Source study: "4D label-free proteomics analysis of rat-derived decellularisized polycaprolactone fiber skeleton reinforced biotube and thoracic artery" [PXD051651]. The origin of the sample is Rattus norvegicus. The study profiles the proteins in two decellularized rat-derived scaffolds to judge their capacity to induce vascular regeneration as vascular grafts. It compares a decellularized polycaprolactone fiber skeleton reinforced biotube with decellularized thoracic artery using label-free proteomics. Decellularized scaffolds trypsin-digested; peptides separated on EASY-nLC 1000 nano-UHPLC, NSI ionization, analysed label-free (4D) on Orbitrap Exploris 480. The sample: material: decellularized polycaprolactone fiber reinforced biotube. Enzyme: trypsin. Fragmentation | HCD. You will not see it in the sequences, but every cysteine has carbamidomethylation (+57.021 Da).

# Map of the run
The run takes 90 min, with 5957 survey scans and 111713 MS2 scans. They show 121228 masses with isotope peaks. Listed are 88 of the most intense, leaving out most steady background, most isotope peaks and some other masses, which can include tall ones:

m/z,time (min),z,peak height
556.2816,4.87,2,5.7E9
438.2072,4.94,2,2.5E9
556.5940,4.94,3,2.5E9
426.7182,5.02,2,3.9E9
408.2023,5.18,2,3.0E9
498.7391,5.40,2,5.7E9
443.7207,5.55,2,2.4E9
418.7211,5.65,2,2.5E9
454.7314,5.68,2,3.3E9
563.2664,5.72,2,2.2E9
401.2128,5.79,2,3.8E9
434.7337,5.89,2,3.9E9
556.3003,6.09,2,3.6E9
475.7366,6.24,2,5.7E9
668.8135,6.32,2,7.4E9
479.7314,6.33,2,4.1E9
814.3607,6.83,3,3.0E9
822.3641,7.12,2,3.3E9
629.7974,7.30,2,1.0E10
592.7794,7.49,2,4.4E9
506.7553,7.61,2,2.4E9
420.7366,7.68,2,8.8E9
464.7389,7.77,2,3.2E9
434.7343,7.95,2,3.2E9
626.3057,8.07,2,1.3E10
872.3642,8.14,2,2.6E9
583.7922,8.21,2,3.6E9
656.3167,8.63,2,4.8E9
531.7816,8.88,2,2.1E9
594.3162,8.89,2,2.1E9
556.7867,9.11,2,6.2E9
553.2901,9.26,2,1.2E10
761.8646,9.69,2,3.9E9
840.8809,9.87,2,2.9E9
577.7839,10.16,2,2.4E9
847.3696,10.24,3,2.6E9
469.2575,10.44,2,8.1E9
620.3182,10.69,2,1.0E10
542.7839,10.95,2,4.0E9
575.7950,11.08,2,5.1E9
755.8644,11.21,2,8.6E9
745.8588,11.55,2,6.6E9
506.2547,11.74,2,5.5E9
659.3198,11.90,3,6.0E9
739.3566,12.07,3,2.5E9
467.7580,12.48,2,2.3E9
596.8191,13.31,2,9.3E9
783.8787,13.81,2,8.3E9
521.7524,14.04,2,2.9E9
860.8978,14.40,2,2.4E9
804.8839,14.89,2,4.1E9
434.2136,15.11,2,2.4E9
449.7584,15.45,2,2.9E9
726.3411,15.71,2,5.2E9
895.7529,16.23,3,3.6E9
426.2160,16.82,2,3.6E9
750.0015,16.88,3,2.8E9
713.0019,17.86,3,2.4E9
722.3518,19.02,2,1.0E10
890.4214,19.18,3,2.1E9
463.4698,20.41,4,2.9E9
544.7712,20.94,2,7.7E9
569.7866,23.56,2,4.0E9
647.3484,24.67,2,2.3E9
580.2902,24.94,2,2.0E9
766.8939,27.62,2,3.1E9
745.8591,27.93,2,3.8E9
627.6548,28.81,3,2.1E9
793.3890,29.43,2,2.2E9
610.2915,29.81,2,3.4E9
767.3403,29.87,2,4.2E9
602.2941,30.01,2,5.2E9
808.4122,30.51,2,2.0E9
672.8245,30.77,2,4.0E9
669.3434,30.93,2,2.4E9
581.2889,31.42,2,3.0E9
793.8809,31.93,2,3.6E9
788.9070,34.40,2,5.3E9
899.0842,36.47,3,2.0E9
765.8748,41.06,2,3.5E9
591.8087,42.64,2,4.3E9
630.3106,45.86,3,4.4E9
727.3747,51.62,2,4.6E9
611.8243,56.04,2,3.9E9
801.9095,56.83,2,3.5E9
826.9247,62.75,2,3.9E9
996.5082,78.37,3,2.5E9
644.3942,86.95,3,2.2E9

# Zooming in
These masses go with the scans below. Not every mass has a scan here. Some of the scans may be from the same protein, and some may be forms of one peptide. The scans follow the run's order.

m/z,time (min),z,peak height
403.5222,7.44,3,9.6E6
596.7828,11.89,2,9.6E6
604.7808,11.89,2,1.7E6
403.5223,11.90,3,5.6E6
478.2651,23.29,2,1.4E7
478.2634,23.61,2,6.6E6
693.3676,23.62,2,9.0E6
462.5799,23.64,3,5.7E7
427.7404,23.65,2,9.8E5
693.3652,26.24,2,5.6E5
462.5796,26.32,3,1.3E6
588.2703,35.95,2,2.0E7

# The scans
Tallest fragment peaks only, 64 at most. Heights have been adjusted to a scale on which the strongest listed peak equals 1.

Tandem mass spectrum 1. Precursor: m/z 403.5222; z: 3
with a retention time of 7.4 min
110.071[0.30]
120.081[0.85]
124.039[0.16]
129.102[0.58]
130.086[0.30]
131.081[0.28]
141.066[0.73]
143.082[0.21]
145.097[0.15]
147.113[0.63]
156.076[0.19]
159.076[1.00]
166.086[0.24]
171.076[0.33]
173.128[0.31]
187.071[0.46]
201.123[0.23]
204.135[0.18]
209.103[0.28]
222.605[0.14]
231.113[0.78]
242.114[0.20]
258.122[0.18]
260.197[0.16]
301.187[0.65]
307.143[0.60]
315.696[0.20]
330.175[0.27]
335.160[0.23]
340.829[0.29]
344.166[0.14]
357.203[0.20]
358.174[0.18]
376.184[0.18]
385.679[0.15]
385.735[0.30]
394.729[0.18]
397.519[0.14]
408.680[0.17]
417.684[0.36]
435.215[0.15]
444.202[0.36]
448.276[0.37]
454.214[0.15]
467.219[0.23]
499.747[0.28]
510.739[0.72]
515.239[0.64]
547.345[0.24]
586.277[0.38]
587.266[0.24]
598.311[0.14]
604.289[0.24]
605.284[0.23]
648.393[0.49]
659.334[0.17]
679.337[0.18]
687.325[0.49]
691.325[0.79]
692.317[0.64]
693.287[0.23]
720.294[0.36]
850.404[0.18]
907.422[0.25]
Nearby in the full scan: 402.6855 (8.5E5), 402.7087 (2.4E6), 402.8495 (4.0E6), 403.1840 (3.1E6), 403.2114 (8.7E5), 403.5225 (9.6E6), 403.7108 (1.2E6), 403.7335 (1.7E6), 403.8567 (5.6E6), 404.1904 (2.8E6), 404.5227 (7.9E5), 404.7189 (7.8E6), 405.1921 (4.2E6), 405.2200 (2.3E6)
ID: QFVM[Oxidation]TAAHCK (secure, 99%)
Source protein: Mast cell protease 1 (Mcpt1, P09650)
Fragment assignments: 110.071 is imm. H, 120.081 is imm. F, 129.102 is y1-H2O, 130.086 is y1-NH3, 147.113 is y1, 222.605 is y3²⁺, 258.122 is y4²⁺, 307.143 is y2, 335.160 is y6-H2O²⁺, 344.166 is y6²⁺, 358.174 is b3-NH3, 397.519 is prec-H2O³⁺, 408.680 is y7-H2O²⁺, 417.684 is y7²⁺, 435.215 is y8-CH4SO²⁺, 444.202 is y3, 467.219 is y8²⁺, 515.239 is y4, 586.277 is y5, 687.325 is y6

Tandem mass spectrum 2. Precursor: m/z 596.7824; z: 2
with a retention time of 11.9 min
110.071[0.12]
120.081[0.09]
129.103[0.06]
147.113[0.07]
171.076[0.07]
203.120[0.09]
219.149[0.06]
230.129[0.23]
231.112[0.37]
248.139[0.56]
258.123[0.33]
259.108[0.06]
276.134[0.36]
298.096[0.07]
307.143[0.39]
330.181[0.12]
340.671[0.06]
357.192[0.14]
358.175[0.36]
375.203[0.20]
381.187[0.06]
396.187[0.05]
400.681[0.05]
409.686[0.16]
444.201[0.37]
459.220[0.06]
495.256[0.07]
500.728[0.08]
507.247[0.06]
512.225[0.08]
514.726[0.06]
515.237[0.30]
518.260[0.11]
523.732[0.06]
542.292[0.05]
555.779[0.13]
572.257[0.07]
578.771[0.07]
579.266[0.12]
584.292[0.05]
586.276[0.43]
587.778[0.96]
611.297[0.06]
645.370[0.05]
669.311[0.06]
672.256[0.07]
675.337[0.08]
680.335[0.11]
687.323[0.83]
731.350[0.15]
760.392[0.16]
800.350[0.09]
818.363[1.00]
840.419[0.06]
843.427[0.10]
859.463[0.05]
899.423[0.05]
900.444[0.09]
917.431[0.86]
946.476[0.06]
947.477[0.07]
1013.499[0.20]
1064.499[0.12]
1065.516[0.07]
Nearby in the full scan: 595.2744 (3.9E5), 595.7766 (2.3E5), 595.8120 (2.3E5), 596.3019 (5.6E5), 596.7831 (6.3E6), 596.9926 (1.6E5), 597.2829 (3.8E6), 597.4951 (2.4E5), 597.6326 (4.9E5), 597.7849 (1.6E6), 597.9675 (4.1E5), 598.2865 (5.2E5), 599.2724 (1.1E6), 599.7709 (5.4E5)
Relative to scan 1, the neutral mass is about 15.99 Da lighter. Recurring here: scan 1's y1, y2, y3, y4, y5 and y6. Shifted by that mass, divided by the ion's charge: that scan's y7²⁺ to 409.686, y8²⁺ to 459.220.
ID: QFVMTAAHCK (secure, 99%)
Source protein: Mast cell protease 1 (Mcpt1, P09650)
Fragment assignments: 110.071 is imm. H, 120.081 is imm. F, 129.103 is y1-H2O, 147.113 is y1, 248.139 is a2, 258.123 is b2-H2O, 259.108 is b2-NH3, 276.134 is b2, 298.096 is internal-HC, 307.143 is y2, 357.192 is b3-H2O, 358.175 is b3-NH3, 375.203 is b3, 381.187 is internal-TAAH, 400.681 is y7-H2O²⁺, 409.686 is y7²⁺, 444.201 is y3, 459.220 is y8²⁺, 514.726 is b9-H2O²⁺, 515.237 is y4, 523.732 is b9²⁺, 586.276 is y5, 587.778 is prec-H2O²⁺, 669.311 is y6-H2O, 687.323 is y6, 731.350 is b7-H2O, 800.350 is y7-H2O, 818.363 is y7, 899.423 is y8-H2O, 917.431 is y8, 1064.499 is y9

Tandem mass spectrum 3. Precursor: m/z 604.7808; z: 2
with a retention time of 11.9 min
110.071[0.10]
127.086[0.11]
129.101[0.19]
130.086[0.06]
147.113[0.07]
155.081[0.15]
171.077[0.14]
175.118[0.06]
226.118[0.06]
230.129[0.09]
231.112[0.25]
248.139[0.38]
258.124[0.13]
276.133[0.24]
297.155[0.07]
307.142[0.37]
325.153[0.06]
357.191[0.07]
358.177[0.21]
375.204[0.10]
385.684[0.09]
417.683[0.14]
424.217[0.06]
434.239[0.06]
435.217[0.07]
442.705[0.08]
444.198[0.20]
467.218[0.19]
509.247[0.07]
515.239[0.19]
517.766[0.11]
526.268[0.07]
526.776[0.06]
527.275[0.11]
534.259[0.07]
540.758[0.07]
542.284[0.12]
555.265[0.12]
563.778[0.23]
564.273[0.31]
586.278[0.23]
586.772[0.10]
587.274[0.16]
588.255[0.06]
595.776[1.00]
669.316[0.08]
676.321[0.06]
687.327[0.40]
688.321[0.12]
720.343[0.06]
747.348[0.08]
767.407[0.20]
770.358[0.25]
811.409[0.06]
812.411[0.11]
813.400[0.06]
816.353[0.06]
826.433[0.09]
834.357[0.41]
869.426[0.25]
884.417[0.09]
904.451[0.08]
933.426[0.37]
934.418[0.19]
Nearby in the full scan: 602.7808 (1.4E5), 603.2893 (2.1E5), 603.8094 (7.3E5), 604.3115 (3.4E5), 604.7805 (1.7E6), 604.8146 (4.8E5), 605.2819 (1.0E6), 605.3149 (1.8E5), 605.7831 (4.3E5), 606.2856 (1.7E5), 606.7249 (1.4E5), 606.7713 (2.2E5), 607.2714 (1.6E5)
Same neutral mass as scan 1, at another charge, but 4 min later. The peaks in common include scan 1's y1, y2, y3, y4, y5, y6, y7²⁺ and y8²⁺.
ID: QFVM[Oxidation]TAAHCK (secure, 99%)
Source protein: Mast cell protease 1 (Mcpt1, P09650)
Fragment assignments: 110.071 is imm. H, 129.101 is y1-H2O, 130.086 is y1-NH3, 147.113 is y1, 248.139 is a2, 258.124 is b2-H2O, 276.133 is b2, 307.142 is y2, 357.191 is b3-H2O, 358.177 is b3-NH3, 375.204 is b3, 385.684 is y7-CH4SO²⁺, 417.683 is y7²⁺, 435.217 is y8-CH4SO²⁺, 442.705 is b8-H2O²⁺, 444.198 is y3, 467.218 is y8²⁺, 515.239 is y4, 540.758 is y9²⁺, 586.278 is y5, 595.776 is prec-H2O²⁺, 669.316 is y6-H2O, 676.321 is b6-H2O, 687.327 is y6, 747.348 is b7-H2O, 770.358 is y7-CH4SO, 816.353 is y7-H2O, 834.357 is y7, 869.426 is y8-CH4SO, 884.417 is b8-H2O, 933.426 is y8

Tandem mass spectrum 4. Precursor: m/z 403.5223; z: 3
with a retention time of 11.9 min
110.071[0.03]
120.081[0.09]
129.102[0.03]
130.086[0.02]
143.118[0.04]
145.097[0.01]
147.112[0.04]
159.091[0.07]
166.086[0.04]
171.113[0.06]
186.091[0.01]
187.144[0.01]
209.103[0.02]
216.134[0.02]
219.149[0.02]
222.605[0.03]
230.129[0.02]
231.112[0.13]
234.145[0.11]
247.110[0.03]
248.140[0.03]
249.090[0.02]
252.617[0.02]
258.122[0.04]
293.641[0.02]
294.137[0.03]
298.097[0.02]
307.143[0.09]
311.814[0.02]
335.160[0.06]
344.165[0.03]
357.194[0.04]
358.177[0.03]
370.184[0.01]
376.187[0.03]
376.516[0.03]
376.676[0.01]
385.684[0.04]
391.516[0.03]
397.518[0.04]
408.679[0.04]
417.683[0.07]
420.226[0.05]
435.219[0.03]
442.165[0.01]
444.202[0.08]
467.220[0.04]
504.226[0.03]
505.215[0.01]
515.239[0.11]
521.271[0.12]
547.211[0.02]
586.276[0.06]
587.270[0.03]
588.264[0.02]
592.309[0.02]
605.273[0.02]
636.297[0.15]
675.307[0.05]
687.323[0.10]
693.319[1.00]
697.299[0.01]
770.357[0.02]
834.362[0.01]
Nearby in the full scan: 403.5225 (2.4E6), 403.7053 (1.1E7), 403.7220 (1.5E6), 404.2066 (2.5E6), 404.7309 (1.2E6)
The same precursor as scan 1, but 4 min later. The peaks in common include scan 1's y3²⁺, y4, y4²⁺, y5, y6, y6²⁺, y7²⁺ and y8²⁺.
ID: QFVM[Oxidation]TAAHCK (secure, 99%)
Source protein: Mast cell protease 1 (Mcpt1, P09650)
Fragment assignments: 110.071 is imm. H, 120.081 is imm. F, 129.102 is y1-H2O, 130.086 is y1-NH3, 147.112 is y1, 222.605 is y3²⁺, 248.140 is a2, 258.122 is y4²⁺, 293.641 is y5²⁺, 307.143 is y2, 311.814 is y8³⁺, 335.160 is y6-H2O²⁺, 344.165 is y6²⁺, 357.194 is b3-H2O, 358.177 is b3-NH3, 385.684 is y7-CH4SO²⁺, 397.518 is prec-H2O³⁺, 408.679 is y7-H2O²⁺, 417.683 is y7²⁺, 435.219 is y8-CH4SO²⁺, 444.202 is y3, 467.220 is y8²⁺, 504.226 is b4-H2O, 505.215 is b4-NH3, 515.239 is y4, 586.276 is y5, 605.273 is b5-H2O, 687.323 is y6, 770.357 is y7-CH4SO, 834.362 is y7
Apparently also in the isolation window: IGDTWSK, charge 2, m/z 403.70; its peaks: 171.113 is b2, 234.145 is y2, 420.226 is y3, 521.271 is y4, 636.297 is y5, 693.319 is y6

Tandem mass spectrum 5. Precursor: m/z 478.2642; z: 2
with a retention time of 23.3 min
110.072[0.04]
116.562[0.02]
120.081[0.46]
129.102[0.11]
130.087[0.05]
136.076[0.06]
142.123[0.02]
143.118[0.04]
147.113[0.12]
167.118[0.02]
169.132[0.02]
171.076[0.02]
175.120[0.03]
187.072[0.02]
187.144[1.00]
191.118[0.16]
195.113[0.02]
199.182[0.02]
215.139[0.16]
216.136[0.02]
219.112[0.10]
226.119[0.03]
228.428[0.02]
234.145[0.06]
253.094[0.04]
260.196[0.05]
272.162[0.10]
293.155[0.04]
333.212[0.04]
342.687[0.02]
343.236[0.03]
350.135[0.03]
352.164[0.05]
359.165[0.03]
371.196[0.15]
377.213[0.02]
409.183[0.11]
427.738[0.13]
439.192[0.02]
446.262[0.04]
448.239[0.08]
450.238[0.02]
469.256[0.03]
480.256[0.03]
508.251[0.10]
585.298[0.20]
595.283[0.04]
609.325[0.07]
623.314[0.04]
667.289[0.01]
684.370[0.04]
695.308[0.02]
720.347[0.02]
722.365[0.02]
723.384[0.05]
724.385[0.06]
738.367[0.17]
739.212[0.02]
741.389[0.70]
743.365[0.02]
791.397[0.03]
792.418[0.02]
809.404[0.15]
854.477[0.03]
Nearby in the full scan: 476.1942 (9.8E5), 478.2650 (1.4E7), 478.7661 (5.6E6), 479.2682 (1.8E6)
ID: TLGVHDVSK (secure, 99%)
Source protein: Mast cell protease 1 (Mcpt1, P09650)
Fragment assignments: 110.072 is imm. H, 129.102 is y1-H2O, 130.087 is y1-NH3, 147.113 is y1, 187.144 is a2, 215.139 is b2, 216.136 is y2-H2O, 234.145 is y2, 253.094 is internal-HD, 272.162 is b3, 293.155 is y5²⁺, 333.212 is y3, 342.687 is y6²⁺, 352.164 is internal-VHD, 371.196 is y7²⁺, 409.183 is internal-GVHD, 427.738 is y8²⁺, 439.192 is internal-HDVS, 448.239 is y4, 469.256 is prec-H2O²⁺, 585.298 is y5, 623.314 is b6, 684.370 is y6, 723.384 is y7-H2O, 741.389 is y7, 791.397 is b8-H2O, 854.477 is y8

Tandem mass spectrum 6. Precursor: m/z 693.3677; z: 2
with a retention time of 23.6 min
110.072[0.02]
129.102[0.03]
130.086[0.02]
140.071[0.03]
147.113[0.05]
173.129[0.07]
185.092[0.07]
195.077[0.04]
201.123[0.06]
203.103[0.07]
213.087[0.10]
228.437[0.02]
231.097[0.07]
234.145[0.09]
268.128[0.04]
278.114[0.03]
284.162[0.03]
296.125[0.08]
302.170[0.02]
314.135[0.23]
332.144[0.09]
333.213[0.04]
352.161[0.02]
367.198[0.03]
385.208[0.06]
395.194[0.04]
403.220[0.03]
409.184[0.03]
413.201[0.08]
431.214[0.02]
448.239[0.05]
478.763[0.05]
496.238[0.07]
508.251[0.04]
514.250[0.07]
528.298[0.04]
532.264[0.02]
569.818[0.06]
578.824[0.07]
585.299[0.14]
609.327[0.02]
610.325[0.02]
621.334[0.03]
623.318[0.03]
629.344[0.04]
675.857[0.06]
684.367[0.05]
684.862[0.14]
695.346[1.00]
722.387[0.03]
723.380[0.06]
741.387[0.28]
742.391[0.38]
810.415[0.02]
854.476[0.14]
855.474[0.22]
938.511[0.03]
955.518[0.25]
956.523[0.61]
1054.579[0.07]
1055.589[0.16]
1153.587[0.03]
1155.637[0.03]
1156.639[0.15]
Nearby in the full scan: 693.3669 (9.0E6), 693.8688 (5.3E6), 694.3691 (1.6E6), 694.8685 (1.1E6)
Against scan 5, this peptide measures about 430.21 Da heavier. Shared peaks include that scan's y1, y2, y3, y4, y5, y6, y7 and y8.
ID: ETTVTLGVHDVSK (secure, 99%)
Source protein: Mast cell protease 1 (Mcpt1, P09650)
Fragment assignments: 110.072 is imm. H, 129.102 is y1-H2O, 130.086 is y1-NH3, 147.113 is y1, 203.103 is a2, 213.087 is b2-H2O, 231.097 is b2, 234.145 is y2, 284.162 is internal-TTV-H2O, 302.170 is internal-TTV, 314.135 is b3-H2O, 332.144 is b3, 333.213 is y3, 352.161 is internal-VHD, 403.220 is a4, 409.184 is internal-GVHD, 413.201 is b4-H2O, 431.214 is b4, 448.239 is y4, 514.250 is b5-H2O, 532.264 is b5, 585.299 is y5, 684.367 is y6, 723.380 is y7-H2O, 741.387 is y7, 854.476 is y8, 955.518 is y9, 1054.579 is y10, 1155.637 is y11

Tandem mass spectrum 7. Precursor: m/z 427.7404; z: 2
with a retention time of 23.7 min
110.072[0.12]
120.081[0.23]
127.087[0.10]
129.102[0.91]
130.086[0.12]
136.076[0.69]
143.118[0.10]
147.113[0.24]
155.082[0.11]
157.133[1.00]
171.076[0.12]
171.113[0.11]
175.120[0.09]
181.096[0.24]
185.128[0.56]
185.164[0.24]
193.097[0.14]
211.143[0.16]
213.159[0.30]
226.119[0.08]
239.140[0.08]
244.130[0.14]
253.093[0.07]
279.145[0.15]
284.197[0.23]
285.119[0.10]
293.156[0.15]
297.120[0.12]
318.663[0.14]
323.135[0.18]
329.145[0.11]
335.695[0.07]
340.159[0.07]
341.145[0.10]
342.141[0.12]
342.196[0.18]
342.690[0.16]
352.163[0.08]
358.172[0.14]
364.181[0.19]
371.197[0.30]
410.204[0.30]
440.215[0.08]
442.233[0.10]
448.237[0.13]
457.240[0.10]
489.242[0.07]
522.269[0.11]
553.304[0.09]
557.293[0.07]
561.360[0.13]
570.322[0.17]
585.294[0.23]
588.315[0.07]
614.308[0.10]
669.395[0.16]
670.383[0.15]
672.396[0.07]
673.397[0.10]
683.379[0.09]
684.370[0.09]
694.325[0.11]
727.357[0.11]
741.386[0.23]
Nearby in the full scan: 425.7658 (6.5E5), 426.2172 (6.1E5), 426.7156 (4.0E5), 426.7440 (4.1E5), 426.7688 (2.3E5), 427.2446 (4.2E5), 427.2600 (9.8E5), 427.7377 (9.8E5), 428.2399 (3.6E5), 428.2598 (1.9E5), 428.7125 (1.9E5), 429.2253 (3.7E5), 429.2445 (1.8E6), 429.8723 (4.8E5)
Against scan 5, this peptide measures about 101.05 Da lighter. Recurring here: that scan's y1, y4, y5, y5²⁺, y6, y6²⁺, y7 and y7²⁺. Moved by the same mass: scan 5's b3 to 171.113 (b2 here), b6 to 522.269 (b5 here).
ID: LGVHDVSK (secure, 99%)
Source protein: Mast cell protease 1 (Mcpt1, P09650)
Fragment assignments: 110.072 is imm. H, 129.102 is y1-H2O, 130.086 is y1-NH3, 143.118 is a2, 147.113 is y1, 171.113 is b2, 293.156 is y5²⁺, 342.690 is y6²⁺, 371.197 is y7²⁺, 448.237 is y4, 522.269 is b5, 585.294 is y5, 684.370 is y6, 741.386 is y7

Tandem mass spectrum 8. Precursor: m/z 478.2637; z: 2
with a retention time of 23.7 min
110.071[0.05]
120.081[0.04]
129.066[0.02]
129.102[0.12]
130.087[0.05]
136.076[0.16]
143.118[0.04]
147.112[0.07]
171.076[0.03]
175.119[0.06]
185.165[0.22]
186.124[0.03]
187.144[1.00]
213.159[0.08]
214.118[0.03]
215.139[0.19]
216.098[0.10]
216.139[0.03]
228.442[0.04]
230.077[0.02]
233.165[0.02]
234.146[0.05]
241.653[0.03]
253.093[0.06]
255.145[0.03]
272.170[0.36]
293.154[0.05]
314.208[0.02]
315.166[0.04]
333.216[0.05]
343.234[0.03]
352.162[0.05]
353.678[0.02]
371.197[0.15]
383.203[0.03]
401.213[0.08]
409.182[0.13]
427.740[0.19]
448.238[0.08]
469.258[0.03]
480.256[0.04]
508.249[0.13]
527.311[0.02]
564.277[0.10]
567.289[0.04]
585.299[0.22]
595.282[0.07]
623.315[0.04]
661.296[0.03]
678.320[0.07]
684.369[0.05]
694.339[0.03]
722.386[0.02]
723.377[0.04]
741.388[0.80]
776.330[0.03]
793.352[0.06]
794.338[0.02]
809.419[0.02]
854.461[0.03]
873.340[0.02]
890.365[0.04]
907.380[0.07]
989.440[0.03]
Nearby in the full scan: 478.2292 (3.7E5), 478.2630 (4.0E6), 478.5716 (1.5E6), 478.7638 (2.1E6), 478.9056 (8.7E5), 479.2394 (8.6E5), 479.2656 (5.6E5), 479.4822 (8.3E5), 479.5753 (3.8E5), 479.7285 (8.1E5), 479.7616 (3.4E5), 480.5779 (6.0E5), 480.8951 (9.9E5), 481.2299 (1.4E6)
The same precursor as scan 5 and at about the same time. Recurring here: scan 5's y4, y5, y5²⁺, y6, y7, y7²⁺, y8 and y8²⁺.
ID: TLGVHDVSK (secure, 99%)
Source protein: Mast cell protease 1 (Mcpt1, P09650)
Fragment assignments: 110.071 is imm. H, 129.102 is y1-H2O, 130.087 is y1-NH3, 147.112 is y1, 187.144 is a2, 215.139 is b2, 234.146 is y2, 253.093 is internal-HD, 293.154 is y5²⁺, 333.216 is y3, 352.162 is internal-VHD, 371.197 is y7²⁺, 409.182 is internal-GVHD, 427.740 is y8²⁺, 448.238 is y4, 469.258 is prec-H2O²⁺, 567.289 is y5-H2O, 585.299 is y5, 623.315 is b6, 684.369 is y6, 722.386 is b7, 723.377 is y7-H2O, 741.388 is y7, 809.419 is b8, 854.461 is y8

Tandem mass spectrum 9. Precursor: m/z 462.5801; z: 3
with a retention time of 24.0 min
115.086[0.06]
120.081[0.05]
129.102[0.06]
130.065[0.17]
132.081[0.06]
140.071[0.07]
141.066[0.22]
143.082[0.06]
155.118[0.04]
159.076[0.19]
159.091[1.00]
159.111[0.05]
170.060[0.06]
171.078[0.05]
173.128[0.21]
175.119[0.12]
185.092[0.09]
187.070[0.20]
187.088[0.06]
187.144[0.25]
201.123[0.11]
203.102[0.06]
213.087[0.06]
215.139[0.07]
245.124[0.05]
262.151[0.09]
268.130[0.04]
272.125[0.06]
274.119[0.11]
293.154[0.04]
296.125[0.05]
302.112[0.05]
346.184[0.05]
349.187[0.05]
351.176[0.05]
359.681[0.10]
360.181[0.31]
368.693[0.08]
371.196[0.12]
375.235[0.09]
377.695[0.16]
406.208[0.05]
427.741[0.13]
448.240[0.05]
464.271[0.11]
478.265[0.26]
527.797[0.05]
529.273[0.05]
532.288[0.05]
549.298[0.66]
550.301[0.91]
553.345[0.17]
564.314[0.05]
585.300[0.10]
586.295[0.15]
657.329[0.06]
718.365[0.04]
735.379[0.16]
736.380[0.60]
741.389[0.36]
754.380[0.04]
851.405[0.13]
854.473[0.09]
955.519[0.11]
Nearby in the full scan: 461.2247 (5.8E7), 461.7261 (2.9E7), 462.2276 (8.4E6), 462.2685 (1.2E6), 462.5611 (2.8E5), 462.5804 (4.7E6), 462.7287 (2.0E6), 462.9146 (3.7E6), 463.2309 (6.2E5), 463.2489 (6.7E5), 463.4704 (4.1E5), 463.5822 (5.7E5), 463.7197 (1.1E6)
Same neutral mass as scan 6, at another charge and at about the same time. Shared peaks include scan 6's y4, y5, y7, y8 and y9.
ID: ETTVTLGVHDVSK (secure, 99%)
Source protein: Mast cell protease 1 (Mcpt1, P09650)
Fragment assignments: 129.102 is y1-H2O, 203.102 is a2, 213.087 is b2-H2O, 293.154 is y5²⁺, 371.196 is y7²⁺, 427.741 is y8²⁺, 448.240 is y4, 478.265 is y9²⁺, 527.797 is y10²⁺, 585.300 is y5, 741.389 is y7, 854.473 is y8, 955.519 is y9

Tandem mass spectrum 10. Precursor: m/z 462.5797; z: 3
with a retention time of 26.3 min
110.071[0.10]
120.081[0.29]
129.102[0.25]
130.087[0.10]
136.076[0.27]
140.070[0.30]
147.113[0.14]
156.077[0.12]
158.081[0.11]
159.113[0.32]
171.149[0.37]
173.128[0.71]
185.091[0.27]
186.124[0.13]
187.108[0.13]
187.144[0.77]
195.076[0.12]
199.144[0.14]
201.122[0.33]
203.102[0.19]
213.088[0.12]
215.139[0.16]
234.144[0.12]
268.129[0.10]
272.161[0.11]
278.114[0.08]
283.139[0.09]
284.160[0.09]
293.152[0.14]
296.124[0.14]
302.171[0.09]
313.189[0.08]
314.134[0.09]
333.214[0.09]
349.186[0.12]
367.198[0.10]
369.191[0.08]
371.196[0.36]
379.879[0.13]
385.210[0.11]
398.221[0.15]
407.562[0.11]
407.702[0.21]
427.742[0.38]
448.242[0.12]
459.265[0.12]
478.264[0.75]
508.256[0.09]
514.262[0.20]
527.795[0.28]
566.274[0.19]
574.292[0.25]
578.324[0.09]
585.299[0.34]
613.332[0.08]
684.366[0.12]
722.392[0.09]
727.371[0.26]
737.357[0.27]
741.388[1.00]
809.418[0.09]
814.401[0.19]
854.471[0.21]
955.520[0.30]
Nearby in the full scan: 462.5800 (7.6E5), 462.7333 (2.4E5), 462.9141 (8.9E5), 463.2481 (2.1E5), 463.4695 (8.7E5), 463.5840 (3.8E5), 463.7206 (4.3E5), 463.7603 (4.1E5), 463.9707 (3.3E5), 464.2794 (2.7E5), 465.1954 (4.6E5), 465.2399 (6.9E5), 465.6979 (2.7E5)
Same precursor as scan 9, but 2 min later. Recurring here: that scan's y5²⁺, y7, y7²⁺, y8, y8²⁺, y9, y9²⁺ and y10²⁺.
ID: ETTVTLGVHDVSK (secure, 99%)
Source protein: Mast cell protease 1 (Mcpt1, P09650)
Fragment assignments: 110.071 is imm. H, 129.102 is y1-H2O, 130.087 is y1-NH3, 147.113 is y1, 203.102 is a2, 213.088 is b2-H2O, 234.144 is y2, 272.161 is internal-TLG, 284.160 is internal-TTV-H2O, 293.152 is y5²⁺, 302.171 is internal-TTV, 314.134 is b3-H2O, 333.214 is y3, 371.196 is y7²⁺, 427.742 is y8²⁺, 448.242 is y4, 478.264 is y9²⁺, 527.795 is y10²⁺, 578.324 is y11²⁺, 585.299 is y5, 684.366 is y6, 741.388 is y7, 854.471 is y8, 955.520 is y9

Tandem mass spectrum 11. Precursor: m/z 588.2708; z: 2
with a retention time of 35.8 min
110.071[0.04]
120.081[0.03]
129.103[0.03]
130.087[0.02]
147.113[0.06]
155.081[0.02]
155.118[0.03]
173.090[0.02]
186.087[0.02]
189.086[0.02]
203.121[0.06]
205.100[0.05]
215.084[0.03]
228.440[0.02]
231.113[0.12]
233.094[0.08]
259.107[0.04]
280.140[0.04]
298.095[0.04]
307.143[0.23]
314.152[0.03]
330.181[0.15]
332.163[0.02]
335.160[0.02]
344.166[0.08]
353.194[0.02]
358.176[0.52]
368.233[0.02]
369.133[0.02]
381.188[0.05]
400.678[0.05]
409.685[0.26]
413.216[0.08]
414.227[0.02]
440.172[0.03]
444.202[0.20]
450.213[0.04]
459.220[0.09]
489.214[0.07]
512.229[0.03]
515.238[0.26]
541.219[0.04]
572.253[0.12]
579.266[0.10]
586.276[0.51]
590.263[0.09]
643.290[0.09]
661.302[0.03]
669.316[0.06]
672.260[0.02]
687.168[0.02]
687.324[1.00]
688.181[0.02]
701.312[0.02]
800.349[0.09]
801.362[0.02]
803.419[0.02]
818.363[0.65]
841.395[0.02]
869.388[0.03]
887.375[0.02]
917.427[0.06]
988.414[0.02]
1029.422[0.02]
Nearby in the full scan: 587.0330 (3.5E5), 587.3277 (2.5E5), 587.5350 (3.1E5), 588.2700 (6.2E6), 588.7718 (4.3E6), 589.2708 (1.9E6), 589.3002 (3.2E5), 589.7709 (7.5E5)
Relative to scan 2, the neutral mass is about 17.02 Da lighter. Shared peaks include that scan's y3, y4, y5, y6, y7, y7²⁺, y8 and y8²⁺. Moved by the same mass: that scan's b2 to 259.107, b3 to 358.176.
ID: [Gln->pyro-Glu]-QFVMTAAHCK (secure, 99%)
Source protein: Mast cell protease 1 (Mcpt1, P09650)
Fragment assignments: 110.071 is imm. H, 120.081 is imm. F, 129.103 is y1-H2O, 130.087 is y1-NH3, 147.113 is y1, 155.081 is internal-TA-H2O, 173.090 is internal-TA, 205.100 is internal-MT-CO, 215.084 is internal-MT-H2O, 231.113 is a2, 233.094 is internal-MT, 259.107 is b2, 280.140 is internal-AAH, 298.095 is internal-HC, 307.143 is y2, 314.152 is internal-VMT-H2O, 330.181 is a3, 332.163 is internal-VMT, 335.160 is y6-H2O²⁺, 344.166 is y6²⁺, 358.176 is b3, 369.133 is internal-AHC, 381.188 is internal-TAAH, 400.678 is y7-H2O²⁺, 409.685 is y7²⁺, 440.172 is internal-AAHC, 444.202 is y3, 450.213 is y8-H2O²⁺, 459.220 is y8²⁺, 489.214 is b4, 515.238 is y4, 572.253 is b5-H2O, 579.266 is prec-H2O²⁺, 586.276 is y5, 590.263 is b5, 643.290 is b6-H2O, 661.302 is b6, 669.316 is y6-H2O, 687.324 is y6, 800.349 is y7-H2O, 818.363 is y7, 869.388 is b8, 917.427 is y8, 1029.422 is b9

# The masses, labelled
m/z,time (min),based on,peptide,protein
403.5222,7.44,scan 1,QFVM[Oxidation]TAAHCK,Mcpt1
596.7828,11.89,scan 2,QFVMTAAHCK,Mcpt1
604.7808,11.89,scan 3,QFVM[Oxidation]TAAHCK,Mcpt1
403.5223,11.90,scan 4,QFVM[Oxidation]TAAHCK,Mcpt1
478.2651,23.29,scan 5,TLGVHDVSK,Mcpt1
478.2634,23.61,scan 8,TLGVHDVSK,Mcpt1
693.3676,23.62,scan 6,ETTVTLGVHDVSK,Mcpt1
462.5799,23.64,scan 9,ETTVTLGVHDVSK,Mcpt1
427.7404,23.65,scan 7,LGVHDVSK,Mcpt1
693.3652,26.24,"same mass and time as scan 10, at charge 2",ETTVTLGVHDVSK,Mcpt1
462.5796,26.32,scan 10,ETTVTLGVHDVSK,Mcpt1
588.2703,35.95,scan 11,[Gln->pyro-Glu]-QFVMTAAHCK,Mcpt1

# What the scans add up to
- Scans 1, 2, 3, 4, 5, 6, 7, 8, 9, 10 and 11: 4 peptides of Mast cell protease 1 (Mcpt1, P09650). These scans cover residues 58-67 and 70-82 of its 260 residues.